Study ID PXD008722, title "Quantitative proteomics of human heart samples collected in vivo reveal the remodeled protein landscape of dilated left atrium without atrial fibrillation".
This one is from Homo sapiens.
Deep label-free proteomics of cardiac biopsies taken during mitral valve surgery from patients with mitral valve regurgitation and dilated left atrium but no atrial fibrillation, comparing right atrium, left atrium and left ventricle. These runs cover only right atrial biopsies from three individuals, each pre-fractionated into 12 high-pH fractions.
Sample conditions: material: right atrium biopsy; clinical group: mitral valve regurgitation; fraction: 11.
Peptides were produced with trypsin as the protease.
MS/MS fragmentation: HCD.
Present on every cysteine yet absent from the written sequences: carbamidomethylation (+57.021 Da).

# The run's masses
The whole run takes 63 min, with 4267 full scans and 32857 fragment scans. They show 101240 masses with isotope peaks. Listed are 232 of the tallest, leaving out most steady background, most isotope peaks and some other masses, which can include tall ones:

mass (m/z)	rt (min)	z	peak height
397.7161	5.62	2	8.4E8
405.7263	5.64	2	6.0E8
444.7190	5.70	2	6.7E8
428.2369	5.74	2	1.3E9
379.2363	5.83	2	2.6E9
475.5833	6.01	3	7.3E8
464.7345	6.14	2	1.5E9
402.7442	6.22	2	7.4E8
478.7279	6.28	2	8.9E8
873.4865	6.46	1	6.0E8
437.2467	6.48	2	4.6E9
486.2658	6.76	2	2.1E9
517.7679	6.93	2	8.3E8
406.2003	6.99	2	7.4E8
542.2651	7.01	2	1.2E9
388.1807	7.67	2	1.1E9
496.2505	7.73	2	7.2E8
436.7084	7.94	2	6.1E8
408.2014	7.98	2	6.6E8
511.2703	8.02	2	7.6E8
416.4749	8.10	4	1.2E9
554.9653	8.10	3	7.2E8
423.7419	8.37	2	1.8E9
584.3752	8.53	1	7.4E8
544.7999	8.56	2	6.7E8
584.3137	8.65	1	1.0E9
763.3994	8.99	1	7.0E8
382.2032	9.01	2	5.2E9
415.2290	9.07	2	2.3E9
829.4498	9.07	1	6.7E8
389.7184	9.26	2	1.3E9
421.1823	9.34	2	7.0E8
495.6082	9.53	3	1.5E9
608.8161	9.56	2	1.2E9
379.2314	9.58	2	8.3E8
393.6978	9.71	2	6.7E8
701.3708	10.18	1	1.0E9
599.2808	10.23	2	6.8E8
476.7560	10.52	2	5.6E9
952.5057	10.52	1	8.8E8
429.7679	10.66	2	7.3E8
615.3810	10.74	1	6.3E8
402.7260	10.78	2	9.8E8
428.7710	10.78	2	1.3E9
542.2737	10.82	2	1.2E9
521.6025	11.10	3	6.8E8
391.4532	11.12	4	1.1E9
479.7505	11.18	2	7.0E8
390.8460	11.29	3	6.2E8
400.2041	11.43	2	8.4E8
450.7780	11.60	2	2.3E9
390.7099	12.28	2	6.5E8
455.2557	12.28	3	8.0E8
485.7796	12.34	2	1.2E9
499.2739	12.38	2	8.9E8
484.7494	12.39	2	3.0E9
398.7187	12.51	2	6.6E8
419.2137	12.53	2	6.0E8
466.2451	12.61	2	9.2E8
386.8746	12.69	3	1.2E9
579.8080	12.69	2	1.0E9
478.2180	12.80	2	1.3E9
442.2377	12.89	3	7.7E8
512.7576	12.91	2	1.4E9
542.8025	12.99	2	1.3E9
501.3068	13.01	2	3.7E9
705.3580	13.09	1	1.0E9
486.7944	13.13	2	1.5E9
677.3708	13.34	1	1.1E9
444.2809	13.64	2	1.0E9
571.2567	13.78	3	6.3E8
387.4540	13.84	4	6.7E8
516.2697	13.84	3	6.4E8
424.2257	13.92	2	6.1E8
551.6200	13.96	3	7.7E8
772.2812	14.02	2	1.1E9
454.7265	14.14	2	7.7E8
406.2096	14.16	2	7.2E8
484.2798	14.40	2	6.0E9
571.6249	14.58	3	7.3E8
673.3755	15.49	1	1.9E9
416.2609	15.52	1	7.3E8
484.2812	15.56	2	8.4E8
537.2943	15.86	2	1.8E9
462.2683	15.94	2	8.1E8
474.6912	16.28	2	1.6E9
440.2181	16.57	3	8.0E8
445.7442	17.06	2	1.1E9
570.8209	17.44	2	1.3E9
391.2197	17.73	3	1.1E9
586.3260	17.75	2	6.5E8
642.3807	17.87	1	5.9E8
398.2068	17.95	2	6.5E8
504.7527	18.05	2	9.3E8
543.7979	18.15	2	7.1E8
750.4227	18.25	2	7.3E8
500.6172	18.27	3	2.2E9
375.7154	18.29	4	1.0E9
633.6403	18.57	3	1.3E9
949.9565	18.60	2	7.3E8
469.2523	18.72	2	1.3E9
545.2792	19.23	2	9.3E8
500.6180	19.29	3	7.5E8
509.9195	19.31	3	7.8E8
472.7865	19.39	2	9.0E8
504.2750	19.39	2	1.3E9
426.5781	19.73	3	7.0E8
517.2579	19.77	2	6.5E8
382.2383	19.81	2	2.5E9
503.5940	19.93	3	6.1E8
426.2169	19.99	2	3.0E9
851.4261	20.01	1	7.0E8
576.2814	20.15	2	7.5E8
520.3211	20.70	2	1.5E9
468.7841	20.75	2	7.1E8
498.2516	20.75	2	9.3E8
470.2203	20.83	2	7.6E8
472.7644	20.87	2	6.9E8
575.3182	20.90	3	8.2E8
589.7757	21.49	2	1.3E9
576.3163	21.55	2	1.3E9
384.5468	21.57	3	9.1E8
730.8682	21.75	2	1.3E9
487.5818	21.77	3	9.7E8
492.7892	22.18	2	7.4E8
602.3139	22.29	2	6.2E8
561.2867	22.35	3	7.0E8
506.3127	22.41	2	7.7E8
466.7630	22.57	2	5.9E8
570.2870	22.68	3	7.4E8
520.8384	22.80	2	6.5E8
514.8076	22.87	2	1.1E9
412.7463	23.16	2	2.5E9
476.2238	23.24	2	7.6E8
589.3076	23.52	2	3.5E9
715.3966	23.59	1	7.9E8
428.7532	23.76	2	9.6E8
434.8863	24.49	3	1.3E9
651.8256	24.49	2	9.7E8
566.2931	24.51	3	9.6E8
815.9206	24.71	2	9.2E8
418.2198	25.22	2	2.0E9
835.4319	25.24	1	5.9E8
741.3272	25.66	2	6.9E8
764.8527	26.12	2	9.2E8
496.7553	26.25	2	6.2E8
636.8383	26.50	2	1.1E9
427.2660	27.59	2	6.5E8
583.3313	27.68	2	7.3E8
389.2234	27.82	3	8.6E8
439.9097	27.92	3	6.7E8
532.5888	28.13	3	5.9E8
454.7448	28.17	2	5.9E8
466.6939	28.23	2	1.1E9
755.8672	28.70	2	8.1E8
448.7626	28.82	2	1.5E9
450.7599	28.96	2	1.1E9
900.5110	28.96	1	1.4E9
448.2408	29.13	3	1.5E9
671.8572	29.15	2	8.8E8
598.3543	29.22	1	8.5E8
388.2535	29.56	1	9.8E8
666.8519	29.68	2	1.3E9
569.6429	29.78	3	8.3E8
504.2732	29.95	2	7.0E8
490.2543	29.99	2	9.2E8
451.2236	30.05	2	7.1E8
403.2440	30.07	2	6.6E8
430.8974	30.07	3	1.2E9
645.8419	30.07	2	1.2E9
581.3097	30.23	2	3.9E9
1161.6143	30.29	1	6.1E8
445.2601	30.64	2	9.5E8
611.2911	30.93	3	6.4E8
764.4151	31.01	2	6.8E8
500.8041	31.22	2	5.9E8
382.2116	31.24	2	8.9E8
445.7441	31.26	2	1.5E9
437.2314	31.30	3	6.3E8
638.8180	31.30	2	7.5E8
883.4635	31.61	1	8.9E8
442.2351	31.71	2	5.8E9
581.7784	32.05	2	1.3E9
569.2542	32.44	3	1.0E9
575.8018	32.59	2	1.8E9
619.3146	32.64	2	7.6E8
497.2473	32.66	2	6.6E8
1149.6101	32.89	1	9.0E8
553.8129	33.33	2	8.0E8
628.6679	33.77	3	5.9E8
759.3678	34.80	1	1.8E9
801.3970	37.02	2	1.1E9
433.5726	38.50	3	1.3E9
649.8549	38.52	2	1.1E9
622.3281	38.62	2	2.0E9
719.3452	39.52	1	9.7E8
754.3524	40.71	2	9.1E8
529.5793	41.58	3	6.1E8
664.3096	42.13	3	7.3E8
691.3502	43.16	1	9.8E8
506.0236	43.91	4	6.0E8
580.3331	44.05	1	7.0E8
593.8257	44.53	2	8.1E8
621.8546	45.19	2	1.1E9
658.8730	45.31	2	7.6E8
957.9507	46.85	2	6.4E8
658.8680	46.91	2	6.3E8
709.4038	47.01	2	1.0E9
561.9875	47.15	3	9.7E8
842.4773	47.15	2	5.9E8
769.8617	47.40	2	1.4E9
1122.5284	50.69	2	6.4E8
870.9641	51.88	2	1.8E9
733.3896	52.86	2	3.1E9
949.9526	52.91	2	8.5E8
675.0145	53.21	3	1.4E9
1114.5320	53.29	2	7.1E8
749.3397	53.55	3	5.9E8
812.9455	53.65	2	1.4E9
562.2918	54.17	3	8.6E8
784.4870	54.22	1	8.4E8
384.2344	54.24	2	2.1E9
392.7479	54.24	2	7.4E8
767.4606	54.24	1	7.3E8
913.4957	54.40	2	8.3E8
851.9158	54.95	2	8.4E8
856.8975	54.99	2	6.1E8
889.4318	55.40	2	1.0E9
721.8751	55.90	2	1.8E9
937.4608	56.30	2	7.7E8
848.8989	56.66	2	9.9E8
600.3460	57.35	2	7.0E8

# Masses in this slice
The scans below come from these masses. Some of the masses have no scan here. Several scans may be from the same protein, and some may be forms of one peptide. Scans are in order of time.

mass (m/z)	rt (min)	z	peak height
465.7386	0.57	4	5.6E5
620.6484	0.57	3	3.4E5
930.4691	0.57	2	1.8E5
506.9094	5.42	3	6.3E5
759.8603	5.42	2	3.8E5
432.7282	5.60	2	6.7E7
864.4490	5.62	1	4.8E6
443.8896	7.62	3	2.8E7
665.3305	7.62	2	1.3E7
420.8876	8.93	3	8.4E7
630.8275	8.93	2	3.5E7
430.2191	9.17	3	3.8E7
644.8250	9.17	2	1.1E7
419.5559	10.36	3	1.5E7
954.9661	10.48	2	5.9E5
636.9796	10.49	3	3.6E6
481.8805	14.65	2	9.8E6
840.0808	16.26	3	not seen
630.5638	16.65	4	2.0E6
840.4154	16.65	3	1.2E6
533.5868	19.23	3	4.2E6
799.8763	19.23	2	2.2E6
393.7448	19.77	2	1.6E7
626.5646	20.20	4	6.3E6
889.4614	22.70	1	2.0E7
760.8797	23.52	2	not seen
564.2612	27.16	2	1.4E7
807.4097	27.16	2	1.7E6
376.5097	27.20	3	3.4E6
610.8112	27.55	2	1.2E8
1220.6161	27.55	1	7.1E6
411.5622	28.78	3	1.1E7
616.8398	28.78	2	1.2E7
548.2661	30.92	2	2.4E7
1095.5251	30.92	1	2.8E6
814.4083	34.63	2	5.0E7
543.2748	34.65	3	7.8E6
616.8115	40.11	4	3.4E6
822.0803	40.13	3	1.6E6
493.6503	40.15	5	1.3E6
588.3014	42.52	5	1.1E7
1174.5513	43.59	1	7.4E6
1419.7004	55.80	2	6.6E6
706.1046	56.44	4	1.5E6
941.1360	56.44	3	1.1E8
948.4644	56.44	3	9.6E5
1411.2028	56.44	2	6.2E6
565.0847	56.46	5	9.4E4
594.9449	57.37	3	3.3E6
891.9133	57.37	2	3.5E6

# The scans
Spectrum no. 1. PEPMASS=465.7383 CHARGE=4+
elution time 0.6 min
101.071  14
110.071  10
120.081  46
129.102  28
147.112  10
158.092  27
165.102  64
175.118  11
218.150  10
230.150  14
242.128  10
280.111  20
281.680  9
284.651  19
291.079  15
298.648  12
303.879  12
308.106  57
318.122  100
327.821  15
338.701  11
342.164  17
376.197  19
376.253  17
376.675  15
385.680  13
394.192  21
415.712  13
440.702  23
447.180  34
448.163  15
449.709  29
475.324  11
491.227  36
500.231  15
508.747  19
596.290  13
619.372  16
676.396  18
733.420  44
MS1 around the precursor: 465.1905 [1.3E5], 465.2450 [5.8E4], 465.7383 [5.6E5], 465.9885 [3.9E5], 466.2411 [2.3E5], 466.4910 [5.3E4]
Candidates, best first: {"GRASSHSSQTQGGGSVTKK": "very strong"}
Protein: Prelamin-A/C (LMNA, P02545)
Explained peaks: 733.420 (y8), 491.227 (b10-H2O 2+), 449.709 (b9 2+), 129.102 (y1-H2O), 440.702 (b9-H2O 2+), 676.396 (y7), 342.164 (b7 2+), 376.253 (y3), 619.372 (y6), 500.231 (b10 2+), 376.675 (b8-H2O 2+), 101.071 (imm. Q), 385.680 (b8 2+), 596.290 (b6), 298.648 (b6 2+), 338.701 (y7 2+), 475.324 (y4), 110.071 (imm. H), 147.112 (y1), 281.680 (y5 2+)

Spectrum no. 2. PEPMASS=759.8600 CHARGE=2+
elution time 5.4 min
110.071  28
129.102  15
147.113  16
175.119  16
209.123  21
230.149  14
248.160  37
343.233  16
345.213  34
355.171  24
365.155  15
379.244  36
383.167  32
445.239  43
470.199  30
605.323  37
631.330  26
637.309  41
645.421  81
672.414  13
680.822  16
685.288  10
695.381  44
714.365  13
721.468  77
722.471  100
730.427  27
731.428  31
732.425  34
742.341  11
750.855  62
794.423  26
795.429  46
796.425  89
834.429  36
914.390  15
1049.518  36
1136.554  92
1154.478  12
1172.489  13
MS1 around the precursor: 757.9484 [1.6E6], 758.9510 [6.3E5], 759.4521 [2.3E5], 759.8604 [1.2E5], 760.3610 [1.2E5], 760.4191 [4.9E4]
Candidates, best first: {"ASSHSSQTQGGGSVTK": "very strong"}
Protein: Prelamin-A/C (LMNA, P02545)
Explained peaks: 1136.554 (y12), 750.855 (precursor-H2O 2+), 637.309 (y13 2+), 248.160 (y2), 605.323 (y7), 1049.518 (y11), 834.429 (y9), 383.167 (b4), 470.199 (b5), 110.071 (imm. H), 355.171 (a4), 147.113 (y1), 680.822 (y14 2+), 365.155 (b4-H2O), 914.390 (b9), 129.102 (y1-H2O), 230.149 (y2-H2O), 1172.489 (b13), 1154.478 (b13-H2O), 685.288 (b7)

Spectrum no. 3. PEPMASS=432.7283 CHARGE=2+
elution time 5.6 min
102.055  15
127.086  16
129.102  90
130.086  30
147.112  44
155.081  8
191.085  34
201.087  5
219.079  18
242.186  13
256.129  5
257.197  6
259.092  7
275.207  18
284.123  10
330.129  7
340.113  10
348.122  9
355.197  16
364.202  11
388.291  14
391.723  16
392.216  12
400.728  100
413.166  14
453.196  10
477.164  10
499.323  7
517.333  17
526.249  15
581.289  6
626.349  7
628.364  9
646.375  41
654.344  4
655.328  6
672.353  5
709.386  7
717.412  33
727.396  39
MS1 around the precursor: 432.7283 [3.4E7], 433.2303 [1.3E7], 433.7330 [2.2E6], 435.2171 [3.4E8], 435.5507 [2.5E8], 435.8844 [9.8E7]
Candidates, best first: {"SMEEIKK": "very strong"}
Protein: Protein Daple (CCDC88C, Q9P219)
Explained peaks: 129.102 (y1-H2O), 147.112 (y1), 646.375 (y5), 191.085 (a2), 130.086 (y1-NH3), 219.079 (b2), 275.207 (y2), 517.333 (y4), 102.055 (imm. E), 388.291 (y3), 477.164 (b4), 348.122 (b3), 628.364 (y5-H2O), 499.323 (y4-H2O), 257.197 (y2-H2O)

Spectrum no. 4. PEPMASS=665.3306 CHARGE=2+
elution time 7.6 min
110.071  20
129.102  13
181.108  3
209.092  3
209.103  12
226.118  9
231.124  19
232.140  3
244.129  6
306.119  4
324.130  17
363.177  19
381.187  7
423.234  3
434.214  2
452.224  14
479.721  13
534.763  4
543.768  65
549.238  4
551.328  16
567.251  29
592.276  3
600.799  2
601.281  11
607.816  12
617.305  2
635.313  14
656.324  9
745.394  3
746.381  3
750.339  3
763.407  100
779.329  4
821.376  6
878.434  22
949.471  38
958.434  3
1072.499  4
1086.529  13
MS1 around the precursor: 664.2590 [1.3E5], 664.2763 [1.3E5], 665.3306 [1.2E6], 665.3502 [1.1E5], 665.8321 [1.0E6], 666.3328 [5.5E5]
Candidates, best first: {"DKHADPDFTRK": "very strong"}
Protein: Inter-alpha-trypsin inhibitor heavy chain H2 (ITIH2, P19823)
Explained peaks: 763.407 (y6), 543.768 (y9 2+), 949.471 (y8), 567.251 (b5), 878.434 (y7), 110.071 (imm. H), 363.177 (b3-H2O), 324.130 (internal HAD), 551.328 (y4), 452.224 (b4), 129.102 (y1-H2O), 1086.529 (y9), 209.103 (internal HA), 607.816 (y10 2+), 226.118 (b2-H2O), 656.324 (precursor-H2O 2+), 381.187 (b3), 244.129 (b2), 779.329 (b7), 549.238 (b5-H2O), 534.763 (y9-H2O 2+), 181.108 (internal HA-CO), 745.394 (y6-H2O), 746.381 (y6-NH3), 592.276 (b10 2+), 617.305 (internal PDFTR), 434.214 (b4-H2O)

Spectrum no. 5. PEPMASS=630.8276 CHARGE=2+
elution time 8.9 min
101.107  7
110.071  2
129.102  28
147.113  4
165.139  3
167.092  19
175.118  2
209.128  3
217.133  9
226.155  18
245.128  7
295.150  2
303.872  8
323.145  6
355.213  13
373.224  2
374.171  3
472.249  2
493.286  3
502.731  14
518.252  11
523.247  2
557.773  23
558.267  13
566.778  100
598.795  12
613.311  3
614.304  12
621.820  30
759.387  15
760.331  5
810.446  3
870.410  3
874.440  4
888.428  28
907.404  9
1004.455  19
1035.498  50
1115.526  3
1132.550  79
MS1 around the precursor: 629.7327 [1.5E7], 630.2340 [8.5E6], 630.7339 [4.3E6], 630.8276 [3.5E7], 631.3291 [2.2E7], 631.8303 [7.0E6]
Candidates, best first: {"KPFEEHW[Trp->Kynurenin]RK": "strong"}
Protein: Succinate dehydrogenase [ubiquinone] flavoprotein subunit, mitochondrial (SDHA, P31040)
Explained peaks: 566.778 (y8 2+), 1132.550 (y8), 1035.498 (y7), 621.820 (precursor-H2O 2+), 888.428 (y6), 129.102 (y1-H2O), 557.773 (b8 2+), 226.155 (b2), 759.387 (y5), 355.213 (b3-H2O), 558.267 (y8-NH3 2+), 518.252 (y7 2+), 217.133 (internal PF-CO), 245.128 (internal PF), 101.107 (a1), 147.113 (y1), 1115.526 (y8-NH3), 374.171 (internal PFE), 209.128 (b2-NH3), 493.286 (y3), 373.224 (b3), 110.071 (imm. H)

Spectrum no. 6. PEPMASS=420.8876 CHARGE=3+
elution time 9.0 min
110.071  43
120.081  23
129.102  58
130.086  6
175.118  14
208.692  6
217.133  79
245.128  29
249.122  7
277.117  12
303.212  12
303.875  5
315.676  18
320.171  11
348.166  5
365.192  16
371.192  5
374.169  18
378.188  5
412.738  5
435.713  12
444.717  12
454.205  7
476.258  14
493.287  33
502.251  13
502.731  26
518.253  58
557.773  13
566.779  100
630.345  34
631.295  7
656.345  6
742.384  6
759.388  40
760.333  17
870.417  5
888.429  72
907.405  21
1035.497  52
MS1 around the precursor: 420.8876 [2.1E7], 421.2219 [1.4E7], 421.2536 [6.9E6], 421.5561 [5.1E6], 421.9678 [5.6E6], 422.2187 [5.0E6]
The same neutral mass as scan 5, at another charge and at about the same time. The peaks in common include scan 5's b8 2+, y3, y5, y6, y7, y7 2+ and y8 2+.
Candidates, best first: {"KPFEEHW[Trp->Kynurenin]RK": "strong"}
Protein: Succinate dehydrogenase [ubiquinone] flavoprotein subunit, mitochondrial (SDHA, P31040)
Explained peaks: 566.779 (y8 2+), 217.133 (internal PF-CO), 888.429 (y6), 518.253 (y7 2+), 129.102 (y1-H2O), 1035.497 (y7), 110.071 (imm. H), 759.388 (y5), 630.345 (y4), 493.287 (y3), 245.128 (internal PF), 120.081 (imm. F), 374.169 (internal PFE), 315.676 (y4 2+), 476.258 (y3-NH3), 557.773 (b8 2+), 277.117 (internal FE), 444.717 (y6 2+), 435.713 (y6-H2O 2+), 303.212 (y2), 249.122 (internal FE-CO), 130.086 (y1-NH3), 870.417 (y6-H2O), 378.188 (y8 3+), 371.192 (y5-H2O 2+)

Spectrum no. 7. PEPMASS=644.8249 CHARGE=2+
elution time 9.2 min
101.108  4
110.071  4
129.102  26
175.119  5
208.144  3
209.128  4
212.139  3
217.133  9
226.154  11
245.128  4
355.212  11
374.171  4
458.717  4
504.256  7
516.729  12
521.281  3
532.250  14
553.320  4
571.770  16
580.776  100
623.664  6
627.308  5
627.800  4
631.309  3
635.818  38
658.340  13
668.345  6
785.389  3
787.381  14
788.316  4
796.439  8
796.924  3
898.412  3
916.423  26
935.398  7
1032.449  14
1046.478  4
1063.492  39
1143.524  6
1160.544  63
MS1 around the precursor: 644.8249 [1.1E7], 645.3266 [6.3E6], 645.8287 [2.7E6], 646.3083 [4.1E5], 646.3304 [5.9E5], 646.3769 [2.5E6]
Compared with scan 6, the neutral mass is about 27.99 Da heavier. Moved by the same mass, divided by the ion's charge: scan 6's b8 2+ to 571.770, y3 to 521.281, y4 to 658.340, y5 to 787.381, y6 to 916.423.
Candidates, best first: {"KPFEEHW[Dioxidation]RK": "strong"}
Protein: Succinate dehydrogenase [ubiquinone] flavoprotein subunit, mitochondrial (SDHA, P31040)
Explained peaks: 580.776 (y8 2+), 1160.544 (y8), 1063.492 (y7), 635.818 (precursor-H2O 2+), 916.423 (y6), 129.102 (y1-H2O), 571.770 (b8 2+), 787.381 (y5), 532.250 (y7 2+), 658.340 (y4), 226.154 (b2), 355.212 (b3-H2O), 217.133 (internal PF-CO), 504.256 (y3-NH3), 1143.524 (y8-NH3), 374.171 (internal PFE), 245.128 (internal PF), 110.071 (imm. H), 209.128 (b2-NH3), 101.108 (a1), 458.717 (y6 2+), 521.281 (y3), 631.309 (b5), 208.144 (b2-H2O), 898.412 (y6-H2O)

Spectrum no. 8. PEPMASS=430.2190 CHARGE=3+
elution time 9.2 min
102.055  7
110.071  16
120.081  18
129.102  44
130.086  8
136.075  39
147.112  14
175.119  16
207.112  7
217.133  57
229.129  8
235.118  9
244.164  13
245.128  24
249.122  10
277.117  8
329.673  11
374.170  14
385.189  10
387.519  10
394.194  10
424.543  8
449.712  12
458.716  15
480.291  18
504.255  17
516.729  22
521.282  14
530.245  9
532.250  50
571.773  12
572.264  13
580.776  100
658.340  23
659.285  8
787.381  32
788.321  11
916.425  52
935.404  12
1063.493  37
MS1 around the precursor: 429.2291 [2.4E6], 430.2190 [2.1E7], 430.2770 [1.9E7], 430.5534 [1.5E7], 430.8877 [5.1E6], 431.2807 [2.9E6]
Same neutral mass as scan 7, at another charge and at about the same time. The peaks in common include scan 7's y3, y4, y5, y6, y6 2+, y7, y7 2+ and y8 2+.
Candidates, best first: {"KPFEEHW[Dioxidation]RK": "strong"}
Protein: Succinate dehydrogenase [ubiquinone] flavoprotein subunit, mitochondrial (SDHA, P31040)
Explained peaks: 580.776 (y8 2+), 217.133 (internal PF-CO), 916.425 (y6), 532.250 (y7 2+), 129.102 (y1-H2O), 1063.493 (y7), 787.381 (y5), 245.128 (internal PF), 658.340 (y4), 120.081 (imm. F), 504.255 (y3-NH3), 110.071 (imm. H), 458.716 (y6 2+), 147.112 (y1), 374.170 (internal PFE), 521.282 (y3), 572.264 (y8-NH3 2+), 449.712 (y6-H2O 2+), 571.773 (b8 2+), 329.673 (y4 2+), 394.194 (y5 2+), 385.189 (y5-H2O 2+), 387.519 (y8 3+), 249.122 (internal FE-CO), 130.086 (y1-NH3), 277.117 (internal FE), 424.543 (precursor-NH3 3+), 102.055 (imm. E)

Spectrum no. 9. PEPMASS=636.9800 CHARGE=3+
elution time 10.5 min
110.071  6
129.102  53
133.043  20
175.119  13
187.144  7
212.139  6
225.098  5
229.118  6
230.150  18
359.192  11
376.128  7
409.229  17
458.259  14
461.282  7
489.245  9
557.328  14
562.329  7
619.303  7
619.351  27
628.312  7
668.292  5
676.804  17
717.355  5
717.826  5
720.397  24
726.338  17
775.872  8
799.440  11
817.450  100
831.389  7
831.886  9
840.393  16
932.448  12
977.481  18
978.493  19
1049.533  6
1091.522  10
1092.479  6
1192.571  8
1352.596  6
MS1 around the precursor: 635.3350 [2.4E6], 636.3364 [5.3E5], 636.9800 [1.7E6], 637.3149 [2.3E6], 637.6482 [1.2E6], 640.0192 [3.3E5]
Candidates, best first: {"TKEVVCTNCPTGTTGKR": "very strong"}
Protein: Laminin subunit gamma-1 (LAMC1, P11047)
Explained peaks: 817.450 (y8), 619.351 (y6), 720.397 (y7), 133.043 (imm. C(cam)), 230.150 (b2), 977.481 (y9), 409.229 (y8 2+), 676.804 (y12 2+), 726.338 (y13 2+), 840.393 (y15 2+), 557.328 (b5), 458.259 (b4), 175.119 (y1), 932.448 (b8), 359.192 (b3), 799.440 (y8-H2O), 1091.522 (y10), 831.886 (y15-NH3 2+), 489.245 (y9 2+), 1192.571 (y11), 775.872 (y14 2+), 831.389 (y15-H2O 2+), 461.282 (y4), 562.329 (y5), 376.128 (internal CTN), 1092.479 (b9), 229.118 (internal EV), 212.139 (b2-H2O), 1352.596 (y12), 717.355 (b6), 717.826 (y13-NH3 2+), 668.292 (y12-NH3 2+)

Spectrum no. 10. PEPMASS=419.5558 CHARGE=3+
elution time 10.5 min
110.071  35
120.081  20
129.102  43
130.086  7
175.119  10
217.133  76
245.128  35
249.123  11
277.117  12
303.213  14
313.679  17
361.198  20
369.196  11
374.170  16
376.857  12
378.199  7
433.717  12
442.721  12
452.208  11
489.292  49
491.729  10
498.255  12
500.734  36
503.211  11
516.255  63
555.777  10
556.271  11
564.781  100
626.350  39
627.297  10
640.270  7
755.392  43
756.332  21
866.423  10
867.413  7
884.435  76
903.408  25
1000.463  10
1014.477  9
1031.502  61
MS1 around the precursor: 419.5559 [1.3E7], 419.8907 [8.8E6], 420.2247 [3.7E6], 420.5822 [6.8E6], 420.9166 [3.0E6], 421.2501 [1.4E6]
Relative to scan 5, the neutral mass is about 4.00 Da lighter. Moved by the same mass, divided by the ion's charge: scan 5's b8 2+ to 555.777, y3 to 489.292, y5 to 755.392, y6 to 884.435, y7 to 1031.502.
Candidates, best first: {"KPFEEHWRK": "very strong"}
Protein: Succinate dehydrogenase [ubiquinone] flavoprotein subunit, mitochondrial (SDHA, P31040)
Explained peaks: 564.781 (y8 2+), 217.133 (internal PF-CO), 884.435 (y6), 516.255 (y7 2+), 1031.502 (y7), 489.292 (y3), 755.392 (y5), 129.102 (y1-H2O), 626.350 (y4), 245.128 (internal PF), 110.071 (imm. H), 120.081 (imm. F), 313.679 (y4 2+), 374.170 (internal PFE), 303.213 (y2), 442.721 (y6 2+), 376.857 (y8 3+), 277.117 (internal FE), 433.717 (y6-H2O 2+), 503.211 (internal PFEE), 369.196 (y5-H2O 2+), 249.123 (internal FE-CO), 556.271 (y8-NH3 2+), 866.423 (y6-H2O), 555.777 (b8 2+), 1014.477 (y7-NH3), 378.199 (y5 2+), 867.413 (y6-NH3), 640.270 (internal PFEEH), 130.086 (y1-NH3)

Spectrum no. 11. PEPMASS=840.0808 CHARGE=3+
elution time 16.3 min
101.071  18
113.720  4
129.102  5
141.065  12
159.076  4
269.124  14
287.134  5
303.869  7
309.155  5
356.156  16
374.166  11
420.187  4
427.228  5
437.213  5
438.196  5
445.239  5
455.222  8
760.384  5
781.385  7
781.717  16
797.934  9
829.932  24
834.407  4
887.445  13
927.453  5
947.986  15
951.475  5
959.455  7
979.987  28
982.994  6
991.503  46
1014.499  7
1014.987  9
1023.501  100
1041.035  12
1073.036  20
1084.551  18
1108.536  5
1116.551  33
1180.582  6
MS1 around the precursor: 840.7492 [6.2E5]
Candidates, best first: {"GTQSVSGQDGSSQRPTPTRIPM[Oxidation]SK": "strong"}
Protein: Filamin-A-interacting protein 1 (FILIP1, Q7Z7B0)
Explained peaks: 1023.501 (y19 2+), 991.503 (y19-CH4SO 2+), 1116.551 (y21 2+), 979.987 (y18 2+), 829.932 (y15 2+), 1073.036 (y20 2+), 101.071 (imm. Q), 1084.551 (y21-CH4SO 2+), 356.156 (b4-H2O), 947.986 (y18-CH4SO 2+), 269.124 (b3-H2O), 887.445 (y16 2+), 141.065 (b2-H2O), 1041.035 (y20-CH4SO 2+), 374.166 (b4), 797.934 (y15-CH4SO 2+), 1014.987 (y19-NH3 2+), 455.222 (b5-H2O), 1014.499 (y19-H2O 2+), 1180.582 (y22 2+), 951.475 (y17 2+), 287.134 (b3), 129.102 (y1-H2O), 834.407 (precursor-NH3 3+), 159.076 (b2)

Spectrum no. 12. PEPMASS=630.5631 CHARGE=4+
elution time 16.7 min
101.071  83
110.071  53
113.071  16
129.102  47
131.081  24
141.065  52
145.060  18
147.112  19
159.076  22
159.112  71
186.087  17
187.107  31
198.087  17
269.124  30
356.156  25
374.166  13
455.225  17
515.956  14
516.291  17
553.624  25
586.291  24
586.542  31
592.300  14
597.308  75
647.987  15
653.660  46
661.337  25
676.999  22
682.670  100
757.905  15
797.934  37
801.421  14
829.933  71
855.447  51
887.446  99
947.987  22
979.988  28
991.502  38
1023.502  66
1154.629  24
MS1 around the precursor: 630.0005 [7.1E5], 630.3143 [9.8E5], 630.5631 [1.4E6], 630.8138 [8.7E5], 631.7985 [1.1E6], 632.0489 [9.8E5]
Candidates, best first: {"GTQSVSGQDGSSQRPTPTRIPM[Oxidation]SK isolated at M+1": "strong"}
Protein: Filamin-A-interacting protein 1 (FILIP1, Q7Z7B0)
Explained peaks: 682.670 (y19 3+), 887.446 (y16 2+), 101.071 (imm. Q), 159.112 (internal SV-CO), 829.933 (y15 2+), 1023.502 (y19 2+), 141.065 (b2-H2O), 855.447 (y16-CH4SO 2+), 129.102 (y1-H2O), 653.660 (y18 3+), 991.502 (y19-CH4SO 2+), 797.934 (y15-CH4SO 2+), 187.107 (internal SV), 269.124 (b3-H2O), 979.988 (y18 2+), 356.156 (b4-H2O), 553.624 (y15 3+), 131.081 (a2), 947.987 (y18-CH4SO 2+), 159.076 (b2), 147.112 (y1), 145.060 (internal SG), 455.225 (b5-H2O), 186.087 (internal GQ), 757.905 (y13 2+), 801.421 (y14 2+), 374.166 (b4)

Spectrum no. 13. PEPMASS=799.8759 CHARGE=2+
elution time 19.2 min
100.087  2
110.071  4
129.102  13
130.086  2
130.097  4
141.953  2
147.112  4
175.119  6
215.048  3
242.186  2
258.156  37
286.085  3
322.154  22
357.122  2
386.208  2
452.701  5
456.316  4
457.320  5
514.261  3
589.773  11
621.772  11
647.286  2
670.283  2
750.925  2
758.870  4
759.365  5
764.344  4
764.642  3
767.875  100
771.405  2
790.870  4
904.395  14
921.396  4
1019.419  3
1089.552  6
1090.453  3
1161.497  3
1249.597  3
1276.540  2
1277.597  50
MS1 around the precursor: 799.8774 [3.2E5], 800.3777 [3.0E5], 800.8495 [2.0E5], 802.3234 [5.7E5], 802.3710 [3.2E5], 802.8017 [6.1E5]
Candidates, best first: {"LKDYEDLREDM[Oxidation]R": "strong"}
Protein: Laminin subunit gamma-1 (LAMC1, P11047)
Explained peaks: 767.875 (precursor-CH4SO 2+), 1277.597 (b10), 258.156 (y2-CH4SO), 322.154 (y2), 589.773 (y9-CH4SO 2+), 621.772 (y9 2+), 175.119 (y1), 790.870 (precursor-H2O 2+), 764.344 (b6), 1249.597 (a10), 514.261 (internal EDLR), 771.405 (y6-CH4SO), 242.186 (b2), 670.283 (y10-H2O 2+)

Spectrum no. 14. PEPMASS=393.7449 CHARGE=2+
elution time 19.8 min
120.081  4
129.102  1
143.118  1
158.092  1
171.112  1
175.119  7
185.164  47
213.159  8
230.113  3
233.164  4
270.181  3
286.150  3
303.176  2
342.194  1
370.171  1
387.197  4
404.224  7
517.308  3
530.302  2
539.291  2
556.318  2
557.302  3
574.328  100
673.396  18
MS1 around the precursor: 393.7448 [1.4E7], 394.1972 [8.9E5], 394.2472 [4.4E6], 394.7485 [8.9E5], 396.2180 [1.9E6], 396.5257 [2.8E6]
Candidates, best first: {"LVGLTQR": "very strong"}
Protein: Filamin-A-interacting protein 1 (FILIP1, Q7Z7B0)
Explained peaks: 574.328 (y5), 185.164 (a2), 673.396 (y6), 213.159 (b2), 175.119 (y1), 404.224 (y3), 387.197 (y3-NH3), 517.308 (y4), 286.150 (y2-NH3), 557.302 (y5-NH3), 270.181 (b3), 230.113 (internal TQ), 556.318 (y5-H2O), 303.176 (y2), 158.092 (y1-NH3), 171.112 (internal GL), 143.118 (internal GL-CO)

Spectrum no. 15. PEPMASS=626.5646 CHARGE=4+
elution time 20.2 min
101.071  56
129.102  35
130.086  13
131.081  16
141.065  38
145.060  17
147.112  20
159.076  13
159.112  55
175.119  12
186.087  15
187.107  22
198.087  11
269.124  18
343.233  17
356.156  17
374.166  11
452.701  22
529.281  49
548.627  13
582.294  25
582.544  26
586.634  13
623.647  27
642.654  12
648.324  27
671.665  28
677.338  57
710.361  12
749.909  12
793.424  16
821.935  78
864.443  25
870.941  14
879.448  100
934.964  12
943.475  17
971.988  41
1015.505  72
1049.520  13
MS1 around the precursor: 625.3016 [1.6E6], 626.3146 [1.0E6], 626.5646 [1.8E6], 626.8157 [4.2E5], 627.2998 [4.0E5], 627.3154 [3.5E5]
Candidates, best first: {"GTQSVSGQDGSSQRPTPTRIPMSK isolated at M+1": "strong"}
Protein: Filamin-A-interacting protein 1 (FILIP1, Q7Z7B0)
Explained peaks: 879.448 (y16 2+), 821.935 (y15 2+), 1015.505 (y19 2+), 677.338 (y19 3+), 101.071 (imm. Q), 159.112 (internal SV-CO), 529.281 (y14 3+), 971.988 (y18 2+), 141.065 (b2-H2O), 129.102 (y1-H2O), 648.324 (y18 3+), 187.107 (internal SV), 147.112 (y1), 269.124 (b3-H2O), 356.156 (b4-H2O), 145.060 (internal SG), 943.475 (y17 2+), 793.424 (y14 2+), 131.081 (a2), 186.087 (internal GQ), 870.941 (y16-NH3 2+), 159.076 (b2), 130.086 (y1-NH3), 586.634 (y16 3+), 934.964 (y17-NH3 2+), 710.361 (y20 3+), 749.909 (y13 2+), 374.166 (b4)

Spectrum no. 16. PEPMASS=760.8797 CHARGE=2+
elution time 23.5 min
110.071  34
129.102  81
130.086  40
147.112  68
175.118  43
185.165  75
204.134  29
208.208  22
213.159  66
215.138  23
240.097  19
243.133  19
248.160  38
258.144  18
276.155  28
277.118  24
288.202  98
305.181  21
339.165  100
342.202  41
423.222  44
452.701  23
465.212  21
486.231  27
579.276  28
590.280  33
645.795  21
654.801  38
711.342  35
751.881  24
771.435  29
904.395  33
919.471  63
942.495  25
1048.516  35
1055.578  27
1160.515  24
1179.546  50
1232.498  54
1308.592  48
Candidates, best first: {"VLEMEGKDEEITK": "very strong"}
Protein: Filamin-A-interacting protein 1 (FILIP1, Q7Z7B0)
Explained peaks: 129.102 (y1-H2O), 185.165 (a2), 147.112 (y1), 213.159 (b2), 919.471 (y8), 1179.546 (y10), 1308.592 (y11), 342.202 (b3), 130.086 (y1-NH3), 248.160 (y2), 654.801 (y11 2+), 1048.516 (y9), 711.342 (y12 2+), 590.280 (y10 2+), 1160.515 (b10), 215.138 (internal IT), 645.795 (y11-H2O 2+), 243.133 (internal LE)

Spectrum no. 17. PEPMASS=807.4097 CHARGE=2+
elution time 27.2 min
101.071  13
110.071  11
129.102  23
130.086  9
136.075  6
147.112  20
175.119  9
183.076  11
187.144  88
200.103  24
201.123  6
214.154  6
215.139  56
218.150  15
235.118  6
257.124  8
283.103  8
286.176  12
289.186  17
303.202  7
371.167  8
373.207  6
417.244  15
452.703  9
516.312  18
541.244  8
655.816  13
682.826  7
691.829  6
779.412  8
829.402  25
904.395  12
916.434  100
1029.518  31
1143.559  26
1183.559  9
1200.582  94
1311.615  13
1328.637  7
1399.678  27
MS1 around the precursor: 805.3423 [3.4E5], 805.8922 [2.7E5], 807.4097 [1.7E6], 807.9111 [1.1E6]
Candidates, best first: {"TIAQGNLSN[Ammonia-loss]TDVQAAK": "moderate"}
Protein: Cytochrome b-c1 complex subunit 2, mitochondrial (UQCRC2, P22695), if the peptide is right
Explained peaks: 916.434 (y9), 1200.582 (y12), 187.144 (a2), 215.139 (b2), 1029.518 (y10), 1399.678 (y14), 1143.559 (y11), 829.402 (y8), 200.103 (internal AQ), 129.102 (y1-H2O), 147.112 (y1), 516.312 (y5), 289.186 (y3), 218.150 (y2), 417.244 (y4), 101.071 (imm. Q), 1311.615 (y13-NH3), 655.816 (y13-H2O 2+), 286.176 (b3), 130.086 (y1-NH3), 1183.559 (y12-NH3), 371.167 (internal AQGN), 257.124 (internal AQG), 1328.637 (y13), 691.829 (y14-NH3 2+), 201.123 (y2-NH3)

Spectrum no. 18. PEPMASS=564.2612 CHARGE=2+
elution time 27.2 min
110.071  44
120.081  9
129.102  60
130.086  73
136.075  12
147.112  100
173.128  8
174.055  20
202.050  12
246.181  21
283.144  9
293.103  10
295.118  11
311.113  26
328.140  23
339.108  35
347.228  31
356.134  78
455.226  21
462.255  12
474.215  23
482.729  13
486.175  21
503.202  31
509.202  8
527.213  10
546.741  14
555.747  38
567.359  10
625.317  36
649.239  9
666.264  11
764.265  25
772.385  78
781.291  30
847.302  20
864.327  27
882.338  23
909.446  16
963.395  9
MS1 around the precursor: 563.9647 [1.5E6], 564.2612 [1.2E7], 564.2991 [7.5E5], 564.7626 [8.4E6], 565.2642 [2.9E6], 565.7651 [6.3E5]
Candidates, best first: {"W[Dioxidation]HFYDTVK": "strong"}
Protein: Succinate dehydrogenase [ubiquinone] flavoprotein subunit, mitochondrial (SDHA, P31040)
Explained peaks: 147.112 (y1), 772.385 (y6), 356.134 (b2), 130.086 (y1-NH3), 129.102 (y1-H2O), 110.071 (imm. H), 555.747 (precursor-NH3 2+), 625.317 (y5), 347.228 (y3), 503.202 (b3), 781.291 (b5), 864.327 (b6-H2O), 328.140 (a2), 882.338 (b6), 246.181 (y2), 455.226 (y7 2+), 909.446 (y7), 462.255 (y4), 136.075 (imm. Y), 666.264 (b4), 527.213 (internal FYDT), 963.395 (b7-H2O), 120.081 (imm. F)

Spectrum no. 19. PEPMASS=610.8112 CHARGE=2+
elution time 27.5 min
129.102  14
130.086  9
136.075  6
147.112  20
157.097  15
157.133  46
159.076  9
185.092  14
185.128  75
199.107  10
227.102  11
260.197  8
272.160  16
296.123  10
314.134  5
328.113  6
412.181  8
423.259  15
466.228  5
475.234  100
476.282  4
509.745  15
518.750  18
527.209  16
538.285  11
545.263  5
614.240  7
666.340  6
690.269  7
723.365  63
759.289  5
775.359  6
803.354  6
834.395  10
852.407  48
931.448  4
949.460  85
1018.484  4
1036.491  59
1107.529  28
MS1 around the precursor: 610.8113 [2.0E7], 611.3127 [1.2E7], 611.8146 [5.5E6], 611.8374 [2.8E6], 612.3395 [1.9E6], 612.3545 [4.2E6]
Candidates, best first: {"IASPEGQDYLK": "very strong"}
Protein: RNA-splicing ligase RtcB homolog (RTCB, Q9Y3I0)
Explained peaks: 475.234 (y8 2+), 949.460 (y8), 185.128 (b2), 723.365 (y6), 1036.491 (y9), 852.407 (y7), 157.133 (a2), 1107.529 (y10), 147.112 (y1), 518.750 (y9 2+), 272.160 (b3), 527.209 (internal PEGQD), 157.097 (internal SP-CO), 423.259 (y3), 509.745 (y9-H2O 2+), 185.092 (internal SP), 129.102 (y1-H2O), 538.285 (y4), 227.102 (internal PE), 834.395 (y7-H2O), 199.107 (internal PE-CO), 296.123 (internal SPE-H2O), 159.076 (internal AS), 130.086 (y1-NH3), 260.197 (y2), 412.181 (internal PEGQ), 690.269 (internal PEGQDY), 136.075 (imm. Y), 666.340 (y5), 466.228 (y8-H2O 2+), 545.263 (y10-H2O 2+), 314.134 (internal SPE), 931.448 (y8-H2O), 1018.484 (y9-H2O)

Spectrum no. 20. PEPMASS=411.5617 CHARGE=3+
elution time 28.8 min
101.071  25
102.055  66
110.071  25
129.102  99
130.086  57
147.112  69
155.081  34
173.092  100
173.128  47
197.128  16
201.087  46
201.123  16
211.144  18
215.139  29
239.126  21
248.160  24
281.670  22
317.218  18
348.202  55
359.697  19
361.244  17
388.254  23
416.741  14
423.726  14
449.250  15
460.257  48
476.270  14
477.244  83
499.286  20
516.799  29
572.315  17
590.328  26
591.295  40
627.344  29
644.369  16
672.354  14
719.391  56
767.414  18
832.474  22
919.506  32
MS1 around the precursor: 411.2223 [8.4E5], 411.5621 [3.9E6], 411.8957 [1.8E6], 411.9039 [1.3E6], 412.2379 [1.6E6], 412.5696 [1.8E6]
Candidates, best first: {"AELSLKDDLTK": "very strong"}
Protein: Filamin-A-interacting protein 1 (FILIP1, Q7Z7B0)
Explained peaks: 173.092 (a2), 129.102 (y1-H2O), 147.112 (y1), 102.055 (imm. E), 130.086 (y1-NH3), 719.391 (y6), 460.257 (y8 2+), 173.128 (internal LS-CO), 201.087 (b2), 591.295 (y5), 919.506 (y8), 516.799 (y9 2+), 215.139 (internal LT), 248.160 (y2), 832.474 (y7), 572.315 (y10-H2O 2+), 361.244 (y3), 197.128 (internal LT-H2O), 201.123 (internal LS), 476.270 (y4), 416.741 (y7 2+)

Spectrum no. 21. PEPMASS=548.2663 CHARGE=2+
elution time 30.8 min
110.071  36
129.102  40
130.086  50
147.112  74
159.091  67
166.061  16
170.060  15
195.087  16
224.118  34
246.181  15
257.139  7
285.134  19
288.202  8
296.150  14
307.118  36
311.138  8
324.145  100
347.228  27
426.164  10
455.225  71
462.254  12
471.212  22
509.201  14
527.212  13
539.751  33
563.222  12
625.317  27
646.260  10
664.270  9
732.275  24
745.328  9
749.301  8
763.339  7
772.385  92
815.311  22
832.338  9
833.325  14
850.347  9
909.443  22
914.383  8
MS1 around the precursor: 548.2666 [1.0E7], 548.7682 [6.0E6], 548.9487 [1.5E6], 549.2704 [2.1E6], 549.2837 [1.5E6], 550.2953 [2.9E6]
Against scan 18, this peptide measures about 31.99 Da lighter. The peaks in common include scan 18's y1, y2, y3, y4, y5, y6, y7 and y7 2+. Shifted by that mass: that scan's b2 to 324.145, b3 to 471.212, b5 to 749.301, b6 to 850.347.
Candidates, best first: {"WHFYDTVK": "very strong"}
Protein: Succinate dehydrogenase [ubiquinone] flavoprotein subunit, mitochondrial (SDHA, P31040)
Explained peaks: 324.145 (b2), 772.385 (y6), 147.112 (y1), 455.225 (y7 2+), 159.091 (imm. W), 130.086 (y1-NH3), 129.102 (y1-H2O), 110.071 (imm. H), 539.751 (precursor-NH3 2+), 347.228 (y3), 625.317 (y5), 471.212 (b3), 909.443 (y7), 285.134 (internal HF), 246.181 (y2), 296.150 (a2), 527.212 (internal FYDT), 462.254 (y4), 563.222 (internal HFYD), 426.164 (internal FYD), 850.347 (b6), 832.338 (b6-H2O), 749.301 (b5), 311.138 (internal FY), 257.139 (internal HF-CO)

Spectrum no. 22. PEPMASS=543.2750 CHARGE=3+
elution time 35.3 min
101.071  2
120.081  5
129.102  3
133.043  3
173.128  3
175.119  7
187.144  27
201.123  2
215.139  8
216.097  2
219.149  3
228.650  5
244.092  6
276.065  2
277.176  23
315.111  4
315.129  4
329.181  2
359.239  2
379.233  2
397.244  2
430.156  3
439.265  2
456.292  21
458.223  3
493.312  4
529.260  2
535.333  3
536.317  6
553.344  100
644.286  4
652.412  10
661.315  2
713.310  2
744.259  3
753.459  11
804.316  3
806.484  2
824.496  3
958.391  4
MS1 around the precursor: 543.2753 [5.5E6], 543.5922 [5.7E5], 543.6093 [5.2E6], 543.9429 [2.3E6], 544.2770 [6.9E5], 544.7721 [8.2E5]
Candidates, best first: {"TLNEADCATVPPAIR": "very strong"}
Protein: Succinate dehydrogenase [ubiquinone] flavoprotein subunit, mitochondrial (SDHA, P31040)
Explained peaks: 553.344 (y5), 187.144 (a2), 277.176 (y5 2+), 456.292 (y4), 753.459 (y7), 652.412 (y6), 215.139 (b2), 175.119 (y1), 244.092 (internal NE), 536.317 (y5-NH3), 228.650 (y4 2+), 644.286 (b6), 958.391 (b9-H2O), 315.129 (internal NEA), 458.223 (b4), 133.043 (imm. C(cam)), 430.156 (internal NEAD), 804.316 (b7), 824.496 (y8), 173.128 (internal TV-CO), 529.260 (b5), 439.265 (y4-NH3), 379.233 (internal PPAI), 359.239 (y3), 806.484 (y8-H2O), 329.181 (b3), 276.065 (internal DC), 201.123 (internal TV), 216.097 (internal NE-CO)

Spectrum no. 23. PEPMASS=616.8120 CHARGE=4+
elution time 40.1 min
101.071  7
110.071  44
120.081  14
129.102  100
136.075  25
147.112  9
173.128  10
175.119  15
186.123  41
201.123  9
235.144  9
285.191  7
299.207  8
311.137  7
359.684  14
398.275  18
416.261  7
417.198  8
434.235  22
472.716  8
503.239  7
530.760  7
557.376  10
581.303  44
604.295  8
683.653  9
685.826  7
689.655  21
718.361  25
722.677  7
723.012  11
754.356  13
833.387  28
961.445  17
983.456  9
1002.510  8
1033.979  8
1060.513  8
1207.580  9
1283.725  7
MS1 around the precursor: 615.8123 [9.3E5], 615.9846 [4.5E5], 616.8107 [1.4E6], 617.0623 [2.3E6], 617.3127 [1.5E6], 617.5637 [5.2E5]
Candidates, best first: {"IGKVTSEELHYFVQN[Deamidated]HFTSAR": "very strong"}
Protein: Cytochrome b-c1 complex subunit 2, mitochondrial (UQCRC2, P22695)
Explained peaks: 581.303 (y5), 110.071 (imm. H), 186.123 (internal GK), 833.387 (y7), 718.361 (y6), 136.075 (imm. Y), 434.235 (y4), 689.655 (y17 3+), 398.275 (b4), 961.445 (y8), 175.119 (y1), 120.081 (imm. F), 359.684 (y6 2+), 754.356 (y12 2+), 723.012 (y18 3+ 13C), 173.128 (internal VT-CO), 983.456 (y16 2+), 1207.580 (y10), 201.123 (internal VT), 1060.513 (y9), 604.295 (y10 2+), 1033.979 (y17 2+), 299.207 (b3), 417.198 (y7 2+), 472.716 (y8-NH3 2+), 722.677 (y18 3+), 503.239 (y12 3+), 685.826 (y11 2+), 285.191 (internal GKV), 530.760 (y9 2+), 311.137 (internal YF), 101.071 (imm. Q)

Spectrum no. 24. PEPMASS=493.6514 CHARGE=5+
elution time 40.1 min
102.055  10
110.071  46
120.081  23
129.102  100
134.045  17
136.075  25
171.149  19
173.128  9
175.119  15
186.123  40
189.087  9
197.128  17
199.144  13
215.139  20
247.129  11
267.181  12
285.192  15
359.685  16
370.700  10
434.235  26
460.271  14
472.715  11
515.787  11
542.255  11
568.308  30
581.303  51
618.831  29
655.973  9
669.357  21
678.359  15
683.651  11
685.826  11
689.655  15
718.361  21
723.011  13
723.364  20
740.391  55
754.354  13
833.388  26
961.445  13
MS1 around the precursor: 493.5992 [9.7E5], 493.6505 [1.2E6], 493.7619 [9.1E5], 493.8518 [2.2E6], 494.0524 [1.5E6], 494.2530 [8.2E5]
Same neutral mass as scan 23, in a different charge state and at about the same time. Recurring here: that scan's y5, y6, y6 2+, y7, y8, y11 2+, y12 2+ and y17 3+.
Candidates, best first: {"IGKVTSEELHYFVQN[Deamidated]HFTSAR": "very strong"}
Protein: Cytochrome b-c1 complex subunit 2, mitochondrial (UQCRC2, P22695)
Explained peaks: 581.303 (y5), 110.071 (imm. H), 434.235 (y4), 833.388 (y7), 136.075 (imm. Y), 120.081 (imm. F), 718.361 (y6), 359.685 (y6 2+), 285.192 (internal GKV), 175.119 (y1), 689.655 (y17 3+), 961.445 (y8), 754.354 (y12 2+), 472.715 (y8-NH3 2+), 685.826 (y11 2+), 102.055 (imm. E), 655.973 (y16 3+)

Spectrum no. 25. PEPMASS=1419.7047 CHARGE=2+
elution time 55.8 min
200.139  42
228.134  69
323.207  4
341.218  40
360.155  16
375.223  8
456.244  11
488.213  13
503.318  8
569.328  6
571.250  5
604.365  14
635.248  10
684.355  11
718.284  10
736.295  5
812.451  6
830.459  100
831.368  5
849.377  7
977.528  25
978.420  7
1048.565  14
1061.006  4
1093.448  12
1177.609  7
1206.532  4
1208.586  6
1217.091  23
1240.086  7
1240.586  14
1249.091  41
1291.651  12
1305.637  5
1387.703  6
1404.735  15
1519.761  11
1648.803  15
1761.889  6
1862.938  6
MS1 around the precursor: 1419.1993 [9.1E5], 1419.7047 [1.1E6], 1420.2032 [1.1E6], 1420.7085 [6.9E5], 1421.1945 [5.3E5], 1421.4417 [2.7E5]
Candidates, best first: {"NLIPFDQM[Oxidation]TIEDLNEAFPETKLDK isolated at M+1": "strong"}
Protein: ATP synthase peripheral stalk subunit d, mitochondrial (ATP5PD, O75947)
Explained peaks: 830.459 (y7), 228.134 (b2), 200.139 (a2), 1249.091 (y21 2+), 341.218 (b3), 977.528 (y8), 1217.091 (y21-CH4SO 2+), 360.155 (internal PFD), 1404.735 (y12), 1648.803 (y14), 1048.565 (y9), 604.365 (y5), 1240.586 (y21-NH3 2+), 488.213 (internal PFDQ), 1291.651 (y11), 684.355 (internal PETKLD), 1519.761 (y13), 456.244 (internal PETK), 635.248 (internal PFDQM[Oxidation]), 503.318 (y4), 375.223 (y3), 1177.609 (y10), 1240.086 (y21-H2O 2+), 569.328 (internal PETKL), 1862.938 (y16), 1387.703 (y12-NH3), 812.451 (y7-H2O), 1761.889 (y15), 736.295 (internal PFDQM[Oxidation]T), 1305.637 (y22 2+), 1061.006 (y18-NH3 2+), 323.207 (b3-H2O)

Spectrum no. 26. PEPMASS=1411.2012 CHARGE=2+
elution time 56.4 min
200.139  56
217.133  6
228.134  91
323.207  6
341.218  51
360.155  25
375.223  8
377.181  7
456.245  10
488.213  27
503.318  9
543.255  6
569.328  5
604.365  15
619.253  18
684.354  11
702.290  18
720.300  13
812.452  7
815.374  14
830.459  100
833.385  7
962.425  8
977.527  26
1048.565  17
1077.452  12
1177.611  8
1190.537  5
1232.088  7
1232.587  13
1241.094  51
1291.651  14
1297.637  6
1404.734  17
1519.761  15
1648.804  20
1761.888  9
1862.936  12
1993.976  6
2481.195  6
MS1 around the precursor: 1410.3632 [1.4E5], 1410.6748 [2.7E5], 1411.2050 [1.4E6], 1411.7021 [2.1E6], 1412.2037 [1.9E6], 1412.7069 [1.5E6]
Candidates, best first: {"NLIPFDQMTIEDLNEAFPETKLDK": "very strong"}
Protein: ATP synthase peripheral stalk subunit d, mitochondrial (ATP5PD, O75947)
Explained peaks: 830.459 (y7), 228.134 (b2), 200.139 (a2), 341.218 (b3), 1241.094 (y21 2+), 488.213 (internal PFDQ), 977.527 (y8), 360.155 (internal PFD), 1648.804 (y14), 619.253 (internal PFDQM), 1048.565 (y9), 1404.734 (y12), 604.365 (y5), 1519.761 (y13), 1291.651 (y11), 1232.587 (y21-NH3 2+), 720.300 (internal PFDQMT), 1862.936 (y16), 684.354 (internal PETKLD), 456.245 (internal PETK), 1761.888 (y15), 503.318 (y4), 375.223 (y3), 1177.611 (y10), 1232.088 (y21-H2O 2+), 812.452 (y7-H2O), 2481.195 (y21), 1993.976 (y17), 1297.637 (y22 2+), 323.207 (b3-H2O), 569.328 (internal PETKL)

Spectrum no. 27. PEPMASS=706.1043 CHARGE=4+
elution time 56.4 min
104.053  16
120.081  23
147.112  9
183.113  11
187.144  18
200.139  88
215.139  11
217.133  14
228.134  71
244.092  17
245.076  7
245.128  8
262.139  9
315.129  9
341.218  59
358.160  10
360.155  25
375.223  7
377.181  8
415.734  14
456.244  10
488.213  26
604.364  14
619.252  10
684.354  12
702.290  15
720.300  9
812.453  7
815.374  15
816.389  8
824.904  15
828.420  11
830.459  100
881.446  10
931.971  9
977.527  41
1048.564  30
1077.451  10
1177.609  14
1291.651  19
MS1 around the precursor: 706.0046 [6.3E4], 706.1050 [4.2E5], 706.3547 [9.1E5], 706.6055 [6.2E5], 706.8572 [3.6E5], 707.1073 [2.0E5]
The same neutral mass as scan 26, in a different charge state and at about the same time. Shared peaks include that scan's b3, y3, y5, y7, y8, y9, y10 and y11.
Candidates, best first: {"NLIPFDQMTIEDLNEAFPETKLDK": "very strong"}
Protein: ATP synthase peripheral stalk subunit d, mitochondrial (ATP5PD, O75947)
Explained peaks: 830.459 (y7), 200.139 (a2), 228.134 (b2), 341.218 (b3), 977.527 (y8), 1048.564 (y9), 488.213 (internal PFDQ), 360.155 (internal PFD), 120.081 (imm. F), 1291.651 (y11), 187.144 (internal TI-CO), 244.092 (internal DQ), 104.053 (imm. M), 824.904 (y14 2+), 604.364 (y5), 415.734 (y7 2+), 217.133 (internal PF-CO), 1177.609 (y10), 684.354 (internal PETKLD), 215.139 (internal TI), 828.420 (b7), 881.446 (y15 2+), 619.252 (internal PFDQM), 456.244 (internal PETK), 358.160 (internal IED), 315.129 (internal NEA), 931.971 (y16 2+), 147.112 (y1), 720.300 (internal PFDQMT), 262.139 (y2), 245.128 (internal PF), 816.389 (y14-NH3 2+), 245.076 (internal ED), 812.453 (y7-H2O), 375.223 (y3)

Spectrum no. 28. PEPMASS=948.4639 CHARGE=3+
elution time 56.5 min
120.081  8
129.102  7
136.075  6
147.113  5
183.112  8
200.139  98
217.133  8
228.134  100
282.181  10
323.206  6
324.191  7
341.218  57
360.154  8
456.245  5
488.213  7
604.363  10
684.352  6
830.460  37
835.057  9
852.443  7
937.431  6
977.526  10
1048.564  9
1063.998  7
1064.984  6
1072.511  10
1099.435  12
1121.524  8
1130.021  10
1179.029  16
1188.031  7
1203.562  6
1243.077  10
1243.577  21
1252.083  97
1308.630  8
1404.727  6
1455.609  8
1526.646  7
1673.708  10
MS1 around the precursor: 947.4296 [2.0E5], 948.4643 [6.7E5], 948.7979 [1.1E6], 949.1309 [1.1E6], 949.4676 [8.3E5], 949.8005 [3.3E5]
Candidates, best first: {"NLIPFDQMTIEDLNEAFPETKLDK with a sodium ion in place of a proton (+21.982 Da) (unlocalised)": "weak"}
Protein: ATP synthase peripheral stalk subunit d, mitochondrial (ATP5PD, O75947), if the peptide is right
Explained peaks: 228.134 (b2), 200.139 (a2), 1252.083 (y21 2+), 341.218 (b3), 830.460 (y7), 1243.577 (y21-NH3 2+), 1243.077 (y21-H2O 2+), 977.526 (y8), 1130.021 (y19 2+), 1072.511 (y18 2+), 604.363 (y5), 1048.564 (y9), 835.057 (y21 3+), 120.081 (imm. F), 1308.630 (y22 2+), 360.154 (internal PFD), 129.102 (y1-H2O), 488.213 (internal PFDQ), 1063.998 (y18-NH3 2+), 324.191 (b3-NH3), 684.352 (internal PETKLD), 1203.562 (y20 2+), 1404.727 (y12), 323.206 (b3-H2O), 147.113 (y1), 456.245 (internal PETK)

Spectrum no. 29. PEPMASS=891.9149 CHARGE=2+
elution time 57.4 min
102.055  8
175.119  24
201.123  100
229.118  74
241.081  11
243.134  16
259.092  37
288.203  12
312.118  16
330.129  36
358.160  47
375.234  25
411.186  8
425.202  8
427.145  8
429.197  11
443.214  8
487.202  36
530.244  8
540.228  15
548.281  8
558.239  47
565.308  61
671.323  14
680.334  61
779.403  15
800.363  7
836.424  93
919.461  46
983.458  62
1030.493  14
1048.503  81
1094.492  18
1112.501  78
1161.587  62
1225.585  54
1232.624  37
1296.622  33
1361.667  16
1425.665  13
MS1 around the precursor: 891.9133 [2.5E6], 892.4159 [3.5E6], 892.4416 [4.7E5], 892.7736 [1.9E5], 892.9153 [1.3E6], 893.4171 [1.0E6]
Candidates, best first: {"DLEEALEM[Oxidation]GVDW[Trp->Kynurenin]SLR": "strong"}
Protein: RNA-splicing ligase RtcB homolog (RTCB, Q9Y3I0)
Explained peaks: 201.123 (a2), 836.424 (y7), 1048.503 (y9-CH4SO), 1112.501 (y9), 229.118 (b2), 983.458 (y8), 1161.587 (y10-CH4SO), 680.334 (y5), 565.308 (y4), 1225.585 (y10), 558.239 (b5), 358.160 (b3), 919.461 (y8-CH4SO), 259.092 (internal EE), 1232.624 (y11-CH4SO), 330.129 (internal EEA), 487.202 (b4), 1296.622 (y11), 375.234 (y3), 175.119 (y1), 1094.492 (y9-H2O), 1361.667 (y12-CH4SO), 243.134 (internal LE), 312.118 (internal EEA-H2O), 540.228 (b5-H2O), 779.403 (y6), 671.323 (b6), 1425.665 (y12), 288.203 (y2), 241.081 (internal EE-H2O), 102.055 (imm. E), 548.281 (y4-NH3), 530.244 (a5), 443.214 (internal LEEA), 800.363 (b7)

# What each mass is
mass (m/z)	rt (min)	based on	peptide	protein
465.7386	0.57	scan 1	GRASSHSSQTQGGGSVTKK	LMNA
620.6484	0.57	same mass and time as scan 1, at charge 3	GRASSHSSQTQGGGSVTKK	LMNA
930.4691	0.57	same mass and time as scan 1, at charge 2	GRASSHSSQTQGGGSVTKK	LMNA
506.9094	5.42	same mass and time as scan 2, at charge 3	ASSHSSQTQGGGSVTK	LMNA
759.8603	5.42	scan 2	ASSHSSQTQGGGSVTK	LMNA
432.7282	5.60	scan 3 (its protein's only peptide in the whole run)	SMEEIKK	CCDC88C (rests on one peptide)
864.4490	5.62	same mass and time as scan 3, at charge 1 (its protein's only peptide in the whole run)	SMEEIKK	CCDC88C (rests on one peptide)
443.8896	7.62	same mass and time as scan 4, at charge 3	DKHADPDFTRK	ITIH2
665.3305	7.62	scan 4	DKHADPDFTRK	ITIH2
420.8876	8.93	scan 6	KPFEEHW[Trp->Kynurenin]RK	SDHA
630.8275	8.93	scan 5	KPFEEHW[Trp->Kynurenin]RK	SDHA
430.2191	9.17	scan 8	KPFEEHW[Dioxidation]RK	SDHA
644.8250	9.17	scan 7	KPFEEHW[Dioxidation]RK	SDHA
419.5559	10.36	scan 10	KPFEEHWRK	SDHA
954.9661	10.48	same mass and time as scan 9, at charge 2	TKEVVCTNCPTGTTGKR	LAMC1
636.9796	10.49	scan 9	TKEVVCTNCPTGTTGKR	LAMC1
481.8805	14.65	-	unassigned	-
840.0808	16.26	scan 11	GTQSVSGQDGSSQRPTPTRIPM[Oxidation]SK	FILIP1
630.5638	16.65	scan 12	GTQSVSGQDGSSQRPTPTRIPM[Oxidation]SK isolated at M+1	FILIP1
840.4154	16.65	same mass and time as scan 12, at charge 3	GTQSVSGQDGSSQRPTPTRIPM[Oxidation]SK isolated at M+1	FILIP1
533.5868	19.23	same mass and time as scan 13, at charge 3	LKDYEDLREDM[Oxidation]R	LAMC1
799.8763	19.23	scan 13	LKDYEDLREDM[Oxidation]R	LAMC1
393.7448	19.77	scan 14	LVGLTQR	FILIP1
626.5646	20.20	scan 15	GTQSVSGQDGSSQRPTPTRIPMSK isolated at M+1	FILIP1
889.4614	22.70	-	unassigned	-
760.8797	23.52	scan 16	VLEMEGKDEEITK	FILIP1
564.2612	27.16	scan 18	W[Dioxidation]HFYDTVK	SDHA
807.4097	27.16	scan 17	TIAQGNLSN[Ammonia-loss]TDVQAAK (uncertain)	UQCRC2, if the peptide is right
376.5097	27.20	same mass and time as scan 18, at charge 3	W[Dioxidation]HFYDTVK	SDHA
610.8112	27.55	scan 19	IASPEGQDYLK	RTCB
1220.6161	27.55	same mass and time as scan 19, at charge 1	IASPEGQDYLK	RTCB
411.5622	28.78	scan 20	AELSLKDDLTK	FILIP1
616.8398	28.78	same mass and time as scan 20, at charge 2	AELSLKDDLTK	FILIP1
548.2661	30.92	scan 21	WHFYDTVK	SDHA
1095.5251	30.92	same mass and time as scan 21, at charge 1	WHFYDTVK	SDHA
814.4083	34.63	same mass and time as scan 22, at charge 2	TLNEADCATVPPAIR	SDHA
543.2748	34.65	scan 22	TLNEADCATVPPAIR	SDHA
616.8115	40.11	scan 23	IGKVTSEELHYFVQN[Deamidated]HFTSAR	UQCRC2
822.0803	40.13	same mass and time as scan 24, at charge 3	IGKVTSEELHYFVQN[Deamidated]HFTSAR	UQCRC2
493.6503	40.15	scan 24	IGKVTSEELHYFVQN[Deamidated]HFTSAR	UQCRC2
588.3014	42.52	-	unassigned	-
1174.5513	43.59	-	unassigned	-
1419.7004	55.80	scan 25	NLIPFDQM[Oxidation]TIEDLNEAFPETKLDK isolated at M+1	ATP5PD
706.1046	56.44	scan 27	NLIPFDQMTIEDLNEAFPETKLDK	ATP5PD
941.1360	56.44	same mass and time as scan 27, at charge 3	NLIPFDQMTIEDLNEAFPETKLDK	ATP5PD
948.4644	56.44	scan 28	NLIPFDQMTIEDLNEAFPETKLDK with a sodium ion in place of a proton (+21.982 Da) (unlocalised) (only a guess)	ATP5PD, if the peptide is right
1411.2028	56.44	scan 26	NLIPFDQMTIEDLNEAFPETKLDK	ATP5PD
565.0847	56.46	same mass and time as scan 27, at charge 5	NLIPFDQMTIEDLNEAFPETKLDK	ATP5PD
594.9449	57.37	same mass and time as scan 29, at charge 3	DLEEALEM[Oxidation]GVDW[Trp->Kynurenin]SLR	RTCB
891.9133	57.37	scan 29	DLEEALEM[Oxidation]GVDW[Trp->Kynurenin]SLR	RTCB

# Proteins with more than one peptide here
- Scans 1 and 2: 2 peptides of Prelamin-A/C (LMNA, P02545). These scans cover residues 400-418 of its 664 residues.
- Scans 5, 6, 7, 8, 10, 18, 21 and 22: 3 peptides of Succinate dehydrogenase [ubiquinone] flavoprotein subunit, mitochondrial (SDHA, P31040). These scans cover residues 121-128, 616-624 and 648-662 of its 664 residues.
- Scans 9 and 13: 2 peptides of Laminin subunit gamma-1 (LAMC1, P11047). These scans cover residues 787-803 and 1304-1315 of its 1609 residues.
- Scans 11, 12, 14, 15, 16 and 20: 4 peptides of Filamin-A-interacting protein 1 (FILIP1, Q7Z7B0). These scans cover residues 335-341, 387-399, 490-500 and 1141-1164 of its 1213 residues.
- Scans 19 and 29: 2 peptides of RNA-splicing ligase RtcB homolog (RTCB, Q9Y3I0). These scans cover residues 167-181 and 298-308 of its 505 residues.